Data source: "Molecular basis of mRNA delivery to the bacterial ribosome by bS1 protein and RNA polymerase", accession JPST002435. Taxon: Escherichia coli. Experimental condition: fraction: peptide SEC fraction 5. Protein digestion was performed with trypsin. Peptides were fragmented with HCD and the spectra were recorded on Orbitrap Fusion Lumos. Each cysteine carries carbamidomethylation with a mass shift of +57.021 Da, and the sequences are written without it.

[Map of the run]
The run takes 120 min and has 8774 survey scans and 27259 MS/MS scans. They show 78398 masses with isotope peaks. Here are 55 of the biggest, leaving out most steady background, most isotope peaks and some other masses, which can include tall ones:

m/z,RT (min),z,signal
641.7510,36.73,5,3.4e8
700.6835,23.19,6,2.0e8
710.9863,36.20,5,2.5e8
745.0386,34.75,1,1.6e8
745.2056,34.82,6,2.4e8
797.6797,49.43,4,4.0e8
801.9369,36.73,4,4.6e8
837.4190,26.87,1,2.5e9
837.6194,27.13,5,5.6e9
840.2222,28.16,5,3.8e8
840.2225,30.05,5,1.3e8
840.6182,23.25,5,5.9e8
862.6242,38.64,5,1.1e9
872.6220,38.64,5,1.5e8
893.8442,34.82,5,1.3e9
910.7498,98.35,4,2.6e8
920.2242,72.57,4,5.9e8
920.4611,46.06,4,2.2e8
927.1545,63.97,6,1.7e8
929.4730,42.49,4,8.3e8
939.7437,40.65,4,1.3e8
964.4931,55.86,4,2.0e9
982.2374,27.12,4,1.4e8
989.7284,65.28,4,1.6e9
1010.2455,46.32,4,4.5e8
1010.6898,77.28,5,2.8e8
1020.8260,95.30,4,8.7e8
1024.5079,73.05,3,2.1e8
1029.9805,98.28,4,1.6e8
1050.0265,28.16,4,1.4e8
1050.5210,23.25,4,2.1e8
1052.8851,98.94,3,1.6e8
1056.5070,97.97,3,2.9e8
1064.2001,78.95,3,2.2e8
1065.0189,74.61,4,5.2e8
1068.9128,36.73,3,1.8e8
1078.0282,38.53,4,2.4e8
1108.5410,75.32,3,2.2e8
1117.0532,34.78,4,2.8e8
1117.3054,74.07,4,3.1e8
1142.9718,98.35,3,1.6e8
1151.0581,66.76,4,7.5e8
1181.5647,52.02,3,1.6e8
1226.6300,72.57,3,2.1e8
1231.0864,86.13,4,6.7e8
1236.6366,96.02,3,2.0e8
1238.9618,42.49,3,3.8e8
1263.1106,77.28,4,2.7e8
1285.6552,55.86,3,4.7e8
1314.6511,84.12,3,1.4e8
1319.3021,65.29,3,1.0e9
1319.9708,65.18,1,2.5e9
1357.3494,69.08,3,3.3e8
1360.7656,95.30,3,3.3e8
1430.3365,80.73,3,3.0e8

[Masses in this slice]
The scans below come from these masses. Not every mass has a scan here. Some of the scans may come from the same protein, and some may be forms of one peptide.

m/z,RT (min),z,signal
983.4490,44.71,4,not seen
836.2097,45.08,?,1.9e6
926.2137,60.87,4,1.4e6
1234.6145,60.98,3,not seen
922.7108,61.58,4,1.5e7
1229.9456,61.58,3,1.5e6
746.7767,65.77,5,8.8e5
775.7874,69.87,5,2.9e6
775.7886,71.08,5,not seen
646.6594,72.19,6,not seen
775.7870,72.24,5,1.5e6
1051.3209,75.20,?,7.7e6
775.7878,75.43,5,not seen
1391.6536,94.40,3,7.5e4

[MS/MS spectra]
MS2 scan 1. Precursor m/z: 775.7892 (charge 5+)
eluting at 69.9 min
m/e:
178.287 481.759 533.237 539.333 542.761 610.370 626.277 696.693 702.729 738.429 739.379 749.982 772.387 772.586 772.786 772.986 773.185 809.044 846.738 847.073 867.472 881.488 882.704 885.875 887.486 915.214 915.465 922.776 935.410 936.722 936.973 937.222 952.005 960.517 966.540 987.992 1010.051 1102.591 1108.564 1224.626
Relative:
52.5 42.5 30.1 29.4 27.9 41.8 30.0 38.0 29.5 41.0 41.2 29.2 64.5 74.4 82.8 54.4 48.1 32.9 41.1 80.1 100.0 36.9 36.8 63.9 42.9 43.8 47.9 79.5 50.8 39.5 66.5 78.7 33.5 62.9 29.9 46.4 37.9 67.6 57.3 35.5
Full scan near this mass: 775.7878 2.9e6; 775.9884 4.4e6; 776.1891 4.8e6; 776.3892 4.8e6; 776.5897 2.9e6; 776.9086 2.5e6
Putative IDs: {"MSMGHEVVGHWFNEEVKENLALLDE(me)VEQAAHALK": "unlikely, 25%", "MSMGHEVVGHWFNEEVKENLALLD(me)EVEQAAHALK": "unlikely, 10%"}
Protein: UPF0231 protein YacL (yacL, P0A8E6), if the peptide is right
Peak annotations for the leading candidate: 867.472 y8, 772.786 prec-NH3(5+) 2nd isotope, 847.073 b22(3+) isotope, 922.776 b24(3+), 772.586 prec-NH3(5+) isotope, 772.387 prec-NH3(5+), 885.875 b15(2+), 772.986 prec-NH3(5+) 3rd isotope, 935.410 b16(2+), 610.370 y6, 846.738 b22(3+), 738.429 y7, 1224.626 y11, 809.044 b21(3+), 533.237 b10(2+), 626.277 b11(2+), 966.540 y9, 539.333 y5

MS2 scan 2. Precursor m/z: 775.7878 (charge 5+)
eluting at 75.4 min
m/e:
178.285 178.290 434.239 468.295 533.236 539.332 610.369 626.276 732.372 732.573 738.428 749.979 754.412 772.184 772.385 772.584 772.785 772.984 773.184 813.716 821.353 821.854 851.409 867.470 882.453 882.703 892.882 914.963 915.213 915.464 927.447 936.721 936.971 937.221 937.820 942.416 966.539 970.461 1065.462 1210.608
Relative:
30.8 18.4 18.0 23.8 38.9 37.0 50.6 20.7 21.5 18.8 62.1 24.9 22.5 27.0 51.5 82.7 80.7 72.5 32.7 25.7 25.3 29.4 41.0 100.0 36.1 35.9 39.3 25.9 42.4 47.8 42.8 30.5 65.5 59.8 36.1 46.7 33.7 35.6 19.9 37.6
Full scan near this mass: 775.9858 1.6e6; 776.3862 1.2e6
Putative IDs: {"MSMGHEVVGHWFNEE(me)VKENLALLDEVEQAAHALK": "unlikely, 35%"}
Protein: UPF0231 protein YacL (yacL, P0A8E6), if the peptide is right
Peak annotations: 867.470 y8, 772.584 prec-NH3(5+) isotope, 772.785 prec-NH3(5+) 2nd isotope, 772.984 prec-NH3(5+) 3rd isotope, 738.428 y7, 772.385 prec-NH3(5+), 610.369 y6, 942.416 b16(2+), 927.447 b24(3+), 851.409 b22(3+), 892.882 b15(2+), 533.236 b10(2+), 1210.608 y11, 539.332 y5, 970.461 b25(3+), 966.539 y9, 821.854 b14(2+) isotope, 772.184 prec-H2O(5+), 813.716 b21(3+), 821.353 b14(2+), 468.295 y4, 754.412 y14(2+), 626.276 b11(2+), 1065.462 b10, 434.239 y8(2+)

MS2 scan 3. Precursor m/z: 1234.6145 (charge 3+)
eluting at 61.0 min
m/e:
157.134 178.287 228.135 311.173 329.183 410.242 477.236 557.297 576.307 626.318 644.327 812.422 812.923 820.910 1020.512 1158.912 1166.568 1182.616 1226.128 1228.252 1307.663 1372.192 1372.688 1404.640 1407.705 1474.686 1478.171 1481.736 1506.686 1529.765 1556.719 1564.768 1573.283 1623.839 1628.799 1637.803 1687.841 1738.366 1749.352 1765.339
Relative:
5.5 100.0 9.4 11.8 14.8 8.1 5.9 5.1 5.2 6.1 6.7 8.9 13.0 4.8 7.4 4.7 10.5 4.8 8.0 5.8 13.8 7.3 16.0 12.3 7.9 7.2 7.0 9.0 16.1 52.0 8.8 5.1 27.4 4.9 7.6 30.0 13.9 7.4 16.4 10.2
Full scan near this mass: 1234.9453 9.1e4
Putative IDs: no reliable match

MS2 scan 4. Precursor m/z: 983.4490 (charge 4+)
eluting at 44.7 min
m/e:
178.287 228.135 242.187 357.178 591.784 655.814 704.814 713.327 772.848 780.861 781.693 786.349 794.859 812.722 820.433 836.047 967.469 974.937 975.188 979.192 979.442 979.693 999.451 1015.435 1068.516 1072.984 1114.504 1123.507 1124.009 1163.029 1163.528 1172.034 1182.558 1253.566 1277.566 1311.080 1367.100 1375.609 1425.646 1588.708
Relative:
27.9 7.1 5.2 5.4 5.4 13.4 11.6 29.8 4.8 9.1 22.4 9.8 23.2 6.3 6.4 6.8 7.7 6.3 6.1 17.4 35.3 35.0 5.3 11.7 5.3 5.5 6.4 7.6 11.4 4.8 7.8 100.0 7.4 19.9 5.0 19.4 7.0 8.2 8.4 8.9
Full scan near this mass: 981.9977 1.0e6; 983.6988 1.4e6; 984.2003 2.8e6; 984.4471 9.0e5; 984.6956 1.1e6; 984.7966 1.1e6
Putative IDs: {"INELAHAAM(ox)TNQDYPTFNFLQW(diox)YVSEQHEEEK": "unlikely, 35%"}
Protein: Bacterial non-heme ferritin (ftnA, P0A9A0), if the peptide is right
Peak annotations: 1172.034 y18(2+), 979.442 prec-NH3(4+) isotope, 979.693 prec-NH3(4+) 2nd isotope, 713.327 b13(2+), 794.859 b14(2+), 781.693 y18(3+), 1253.566 y19(2+), 1311.080 y20(2+), 979.192 prec-NH3(4+), 655.814 b12(2+), 1015.435 y8, 704.814 b13-NH3(2+), 1124.009 y17(2+) isotope, 786.349 b14-NH3(2+), 1588.708 b14, 1425.646 b13, 1163.528 y18-NH3(2+), 967.469 b9, 1123.507 y17(2+), 1182.558 b11, 228.135 b2, 836.047 y19(3+), 820.433 b8, 1114.504 y9, 1072.984 y16(2+), 591.784 b11(2+), 357.178 b3, 1068.516 b10, 999.451 y15(2+), 1277.566 y10, 1163.029 y18-H2O(2+)

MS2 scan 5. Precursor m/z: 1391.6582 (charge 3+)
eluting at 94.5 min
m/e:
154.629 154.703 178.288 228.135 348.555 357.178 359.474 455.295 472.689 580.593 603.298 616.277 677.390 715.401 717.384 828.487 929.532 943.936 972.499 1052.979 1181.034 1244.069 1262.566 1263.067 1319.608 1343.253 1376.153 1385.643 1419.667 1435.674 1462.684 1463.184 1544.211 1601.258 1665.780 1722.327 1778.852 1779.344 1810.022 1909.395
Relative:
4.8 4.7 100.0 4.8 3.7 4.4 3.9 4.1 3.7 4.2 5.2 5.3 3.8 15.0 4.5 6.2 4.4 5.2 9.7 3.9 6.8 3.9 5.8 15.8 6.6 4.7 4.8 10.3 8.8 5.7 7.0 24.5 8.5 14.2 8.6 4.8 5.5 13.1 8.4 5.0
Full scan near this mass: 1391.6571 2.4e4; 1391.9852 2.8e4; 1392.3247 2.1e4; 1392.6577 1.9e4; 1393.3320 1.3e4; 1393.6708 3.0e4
Putative IDs: {"LNEQMNLELYSSLLYQQ(deam)MSAWCSYHTFEGAAAFLR": "possible, 45%", "LNEQMNLELYSSLLYQ(deam)QMSAWCSYHTFEGAAAFLR": "possible, 40%"}
Protein: Bacterial non-heme ferritin (ftnA, P0A9A0)
Peak annotations for the leading candidate: 1463.184 y25(2+), 1263.067 y21(2+), 1601.258 y27(2+), 1779.344 y30(2+), 1385.643 prec-H2O(3+), 1419.667 y24(2+), 1665.780 y28(2+), 1319.608 y22(2+), 616.277 b5, 943.936 y16(2+), 1376.153 y23(2+), 228.135 b2, 1722.327 y29(2+), 357.178 b3, 1052.979 y18(2+)

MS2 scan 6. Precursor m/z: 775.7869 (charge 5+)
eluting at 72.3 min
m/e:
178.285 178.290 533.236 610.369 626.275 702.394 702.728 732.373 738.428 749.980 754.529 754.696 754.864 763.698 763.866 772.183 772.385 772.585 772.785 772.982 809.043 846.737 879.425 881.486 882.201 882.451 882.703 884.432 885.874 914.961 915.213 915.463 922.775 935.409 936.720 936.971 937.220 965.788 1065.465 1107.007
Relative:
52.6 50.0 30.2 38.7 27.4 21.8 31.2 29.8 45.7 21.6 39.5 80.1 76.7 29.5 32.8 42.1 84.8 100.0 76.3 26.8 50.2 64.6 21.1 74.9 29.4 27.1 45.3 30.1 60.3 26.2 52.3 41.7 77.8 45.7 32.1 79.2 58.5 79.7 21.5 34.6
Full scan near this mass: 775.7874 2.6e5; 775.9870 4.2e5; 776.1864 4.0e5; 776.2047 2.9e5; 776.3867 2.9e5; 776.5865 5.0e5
Putative IDs: {"MSMGHEVVGHWFNEEVKENLALLDEVE(me)QAAHALK": "unlikely, 35%"}
Protein: UPF0231 protein YacL (yacL, P0A8E6), if the peptide is right
Peak annotations: 772.585 prec-NH3(5+) isotope, 772.385 prec-NH3(5+), 965.788 b25(3+), 922.775 b24(3+), 772.785 prec-NH3(5+) 2nd isotope, 881.486 y8, 846.737 b22(3+), 885.874 b15(2+), 809.043 b21(3+), 738.428 y7, 935.409 b16(2+), 772.183 prec-H2O(5+), 610.369 y6, 702.728 y19(3+) isotope, 533.236 b10(2+), 884.432 b23(3+), 626.275 b11(2+), 772.982 prec-NH3(5+) 3rd isotope, 702.394 y19(3+), 1065.465 b10

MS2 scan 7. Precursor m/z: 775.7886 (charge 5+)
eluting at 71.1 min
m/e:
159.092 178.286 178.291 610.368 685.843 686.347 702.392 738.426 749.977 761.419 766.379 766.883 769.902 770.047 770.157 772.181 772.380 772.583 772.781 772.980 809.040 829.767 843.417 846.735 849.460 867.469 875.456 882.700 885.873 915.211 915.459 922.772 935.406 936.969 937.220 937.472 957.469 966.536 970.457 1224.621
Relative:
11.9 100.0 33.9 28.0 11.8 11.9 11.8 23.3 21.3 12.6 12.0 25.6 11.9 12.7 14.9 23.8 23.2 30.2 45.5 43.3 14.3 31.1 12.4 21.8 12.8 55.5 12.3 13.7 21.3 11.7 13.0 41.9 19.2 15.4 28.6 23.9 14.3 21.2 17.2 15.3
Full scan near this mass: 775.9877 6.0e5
Putative IDs: {"MSMGHEVVGHWFNEEVKENLALLDE(me)VEQAAHALK": "unlikely, 25%", "MSMGHEVVGHWFNEEVKENLALLD(me)EVEQAAHALK": "unlikely, 10%"}
Protein: UPF0231 protein YacL (yacL, P0A8E6), if the peptide is right
Peak annotations for the leading candidate: 867.469 y8, 772.781 prec-NH3(5+) 2nd isotope, 772.980 prec-NH3(5+) 3rd isotope, 922.772 b24(3+), 772.583 prec-NH3(5+) isotope, 610.368 y6, 772.181 prec-H2O(5+), 738.426 y7, 772.380 prec-NH3(5+), 846.735 b22(3+), 885.873 b15(2+), 966.536 y9, 935.406 b16(2+), 970.457 b25(3+), 1224.621 y11, 809.040 b21(3+), 849.460 y8-H2O, 761.419 y14(2+), 875.456 y23(3+), 159.092 immonium W, 702.392 y19(3+)

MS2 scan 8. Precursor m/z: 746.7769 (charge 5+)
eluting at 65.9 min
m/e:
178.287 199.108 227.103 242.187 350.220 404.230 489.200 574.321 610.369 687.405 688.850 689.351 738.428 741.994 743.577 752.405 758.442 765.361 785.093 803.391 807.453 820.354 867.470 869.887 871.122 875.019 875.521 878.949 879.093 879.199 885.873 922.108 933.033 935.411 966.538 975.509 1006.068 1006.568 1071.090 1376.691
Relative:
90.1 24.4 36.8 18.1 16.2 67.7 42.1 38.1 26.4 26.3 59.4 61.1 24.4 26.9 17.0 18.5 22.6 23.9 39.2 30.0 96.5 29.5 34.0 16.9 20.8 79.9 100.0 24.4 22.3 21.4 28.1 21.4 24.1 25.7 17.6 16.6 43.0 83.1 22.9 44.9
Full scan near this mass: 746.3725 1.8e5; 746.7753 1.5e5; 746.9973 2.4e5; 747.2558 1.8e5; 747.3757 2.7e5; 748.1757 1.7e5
Putative IDs: {"SMGHEVVGHWFNEEVKENLALLDEVEQAAHALK": "probable, 90%"}
Protein: UPF0231 protein YacL (yacL, P0A8E6)
Peak annotations: 867.470 y8, 820.354 b14(2+), 610.369 y6, 738.428 y7, 765.361 b20(3+), 879.093 b23(3+), 922.108 b24(3+), 242.187 y2-H2O, 966.538 y9, 869.887 b15(2+)

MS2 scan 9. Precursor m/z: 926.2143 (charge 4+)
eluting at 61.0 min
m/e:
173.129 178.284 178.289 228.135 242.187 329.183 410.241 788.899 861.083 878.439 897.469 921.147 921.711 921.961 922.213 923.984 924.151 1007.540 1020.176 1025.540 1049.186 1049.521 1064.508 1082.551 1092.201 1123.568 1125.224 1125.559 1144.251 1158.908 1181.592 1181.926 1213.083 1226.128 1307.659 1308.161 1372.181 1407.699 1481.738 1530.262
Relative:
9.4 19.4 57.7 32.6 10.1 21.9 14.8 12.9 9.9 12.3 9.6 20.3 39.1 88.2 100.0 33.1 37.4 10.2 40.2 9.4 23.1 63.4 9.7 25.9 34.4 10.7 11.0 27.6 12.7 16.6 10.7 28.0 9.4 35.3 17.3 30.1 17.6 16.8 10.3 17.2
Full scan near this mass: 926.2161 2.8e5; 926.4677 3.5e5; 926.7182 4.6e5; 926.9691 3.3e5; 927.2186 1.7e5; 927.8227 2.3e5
Putative IDs: {"INTVESPFAEYSSLDELFQE(me)TYKHEQLITQK": "unlikely, 10%", "INTVESPFAEYSSLDELFQETYKHE(me)QLITQK": "unlikely, 10%", "INTVESPFAEYSSLDE(me)LFQETYKHEQLITQK": "unlikely, 10%"}
Protein: Bacterial non-heme ferritin (ftnA, P0A9A0), if the peptide is right
Peak annotations for the leading candidate: 922.213 prec-NH3(4+) isotope, 921.961 prec-NH3(4+), 1049.521 y26(3+) isotope, 1020.176 y25(3+), 921.711 prec-H2O(4+), 1226.128 y20(2+), 1092.201 y27(3+), 228.135 b2, 1308.161 y21(2+) isotope, 1125.559 y28(3+) isotope, 1082.551 y17(2+), 1049.186 y26(3+), 329.183 b3, 1372.181 y22(2+), 1307.659 y21(2+), 1407.699 y23(2+), 1158.908 y29(3+), 410.241 b4-H2O, 1125.224 y28(3+)

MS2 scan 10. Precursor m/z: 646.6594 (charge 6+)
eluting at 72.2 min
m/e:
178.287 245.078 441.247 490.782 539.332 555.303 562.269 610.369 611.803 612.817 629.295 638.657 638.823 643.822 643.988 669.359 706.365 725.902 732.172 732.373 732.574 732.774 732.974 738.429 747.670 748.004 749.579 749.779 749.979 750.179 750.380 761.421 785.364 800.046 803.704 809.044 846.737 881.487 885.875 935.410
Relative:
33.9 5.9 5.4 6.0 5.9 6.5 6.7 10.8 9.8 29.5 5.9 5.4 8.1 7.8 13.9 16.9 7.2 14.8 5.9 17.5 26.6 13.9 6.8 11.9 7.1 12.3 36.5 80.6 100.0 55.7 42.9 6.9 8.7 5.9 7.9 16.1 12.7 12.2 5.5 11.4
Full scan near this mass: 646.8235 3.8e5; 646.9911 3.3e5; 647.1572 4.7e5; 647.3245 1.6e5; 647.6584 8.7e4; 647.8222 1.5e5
Putative IDs: {"MSMGHEVVGHWFNEEVKENLALLDEVE(me)QAAHALK": "possible, 40%"}
Protein: UPF0231 protein YacL (yacL, P0A8E6), if the peptide is right
Peak annotations: 612.817 y11(2+), 669.359 y12(2+), 809.044 b21(3+), 725.902 y13(2+), 643.988 prec-NH3(6+) isotope, 846.737 b22(3+), 748.004 b19(3+) isotope, 881.487 y8, 738.429 y7, 935.410 b16(2+), 610.369 y6, 785.364 b20(3+), 643.822 prec-NH3(6+), 747.670 b19(3+), 761.421 y14(2+), 555.303 y10(2+), 490.782 y9(2+), 539.332 y5, 885.875 b15(2+), 441.247 y8(2+)

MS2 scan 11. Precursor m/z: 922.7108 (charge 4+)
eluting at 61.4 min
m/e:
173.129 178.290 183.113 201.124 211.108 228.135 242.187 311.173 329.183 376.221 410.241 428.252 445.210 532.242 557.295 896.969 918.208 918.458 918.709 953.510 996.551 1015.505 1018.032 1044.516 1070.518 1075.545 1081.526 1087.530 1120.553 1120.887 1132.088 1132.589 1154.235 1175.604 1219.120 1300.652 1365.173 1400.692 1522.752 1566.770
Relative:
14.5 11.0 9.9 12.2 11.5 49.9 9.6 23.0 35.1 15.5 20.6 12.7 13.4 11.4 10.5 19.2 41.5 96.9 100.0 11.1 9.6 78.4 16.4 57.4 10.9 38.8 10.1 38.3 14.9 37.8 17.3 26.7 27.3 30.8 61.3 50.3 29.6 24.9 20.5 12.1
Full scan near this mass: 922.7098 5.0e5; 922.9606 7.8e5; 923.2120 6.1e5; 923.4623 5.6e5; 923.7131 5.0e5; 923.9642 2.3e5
Putative IDs: {"INTVESPFAEYSSLDELFQETYKHEQLITQK": "confident, 99%"}
Protein: Bacterial non-heme ferritin (ftnA, P0A9A0)
Peak annotations: 918.709 prec-NH3(4+) isotope, 918.458 prec-NH3(4+), 1015.505 y25(3+), 1219.120 y20(2+), 1044.516 y26(3+), 1300.652 y21(2+), 228.135 b2, 918.208 prec-H2O(4+), 1075.545 y17(2+), 1087.530 y27(3+), 1120.887 y28(3+) isotope, 329.183 b3, 1175.604 y19(2+), 1365.173 y22(2+), 1154.235 y29(3+), 1132.589 y18(2+) isotope, 1400.692 y23(2+), 311.173 b3-H2O, 410.241 b4-H2O, 1522.752 y25(2+), 896.969 y14(2+), 1132.088 y18(2+), 1018.032 y16(2+), 376.221 y3, 1120.553 y28(3+), 173.129 int TV-CO, 445.210 int PFAE, 428.252 b4, 201.124 int TV, 211.108 b2-NH3, 953.510 y15(2+), 1070.518 b10-H2O, 557.295 b5, 183.113 int TV-H2O, 996.551 y8

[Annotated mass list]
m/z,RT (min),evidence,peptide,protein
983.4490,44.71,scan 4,INELAHAAM(ox)TNQDYPTFNFLQW(diox)YVSEQHEEEK (only a guess),"ftnA, if the peptide is right"
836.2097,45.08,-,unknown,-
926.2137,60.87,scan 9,INTVESPFAEYSSLDELFQE(me)TYKHEQLITQK (only a guess),"ftnA, if the peptide is right"
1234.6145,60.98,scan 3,unknown,-
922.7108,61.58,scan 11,INTVESPFAEYSSLDELFQETYKHEQLITQK,ftnA
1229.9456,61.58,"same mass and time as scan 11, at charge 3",INTVESPFAEYSSLDELFQETYKHEQLITQK,ftnA
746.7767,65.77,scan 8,SMGHEVVGHWFNEEVKENLALLDEVEQAAHALK,yacL
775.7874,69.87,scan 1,MSMGHEVVGHWFNEEVKENLALLDE(me)VEQAAHALK (only a guess),"yacL, if the peptide is right"
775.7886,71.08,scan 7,MSMGHEVVGHWFNEEVKENLALLDE(me)VEQAAHALK (only a guess),"yacL, if the peptide is right"
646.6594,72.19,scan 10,MSMGHEVVGHWFNEEVKENLALLDEVE(me)QAAHALK (only a guess),"yacL, if the peptide is right"
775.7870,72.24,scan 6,MSMGHEVVGHWFNEEVKENLALLDEVE(me)QAAHALK (only a guess),"yacL, if the peptide is right"
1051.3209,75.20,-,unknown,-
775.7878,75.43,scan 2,MSMGHEVVGHWFNEE(me)VKENLALLDEVEQAAHALK (only a guess),"yacL, if the peptide is right"
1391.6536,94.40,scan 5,LNEQMNLELYSSLLYQQ(deam)MSAWCSYHTFEGAAAFLR (site uncertain),ftnA

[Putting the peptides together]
- Scans 5 and 11: 2 peptides of Bacterial non-heme ferritin (ftnA, P0A9A0). These scans cover residues 10-44 and 70-100 of its 165 residues. Scans 4 and 9 may belong here too.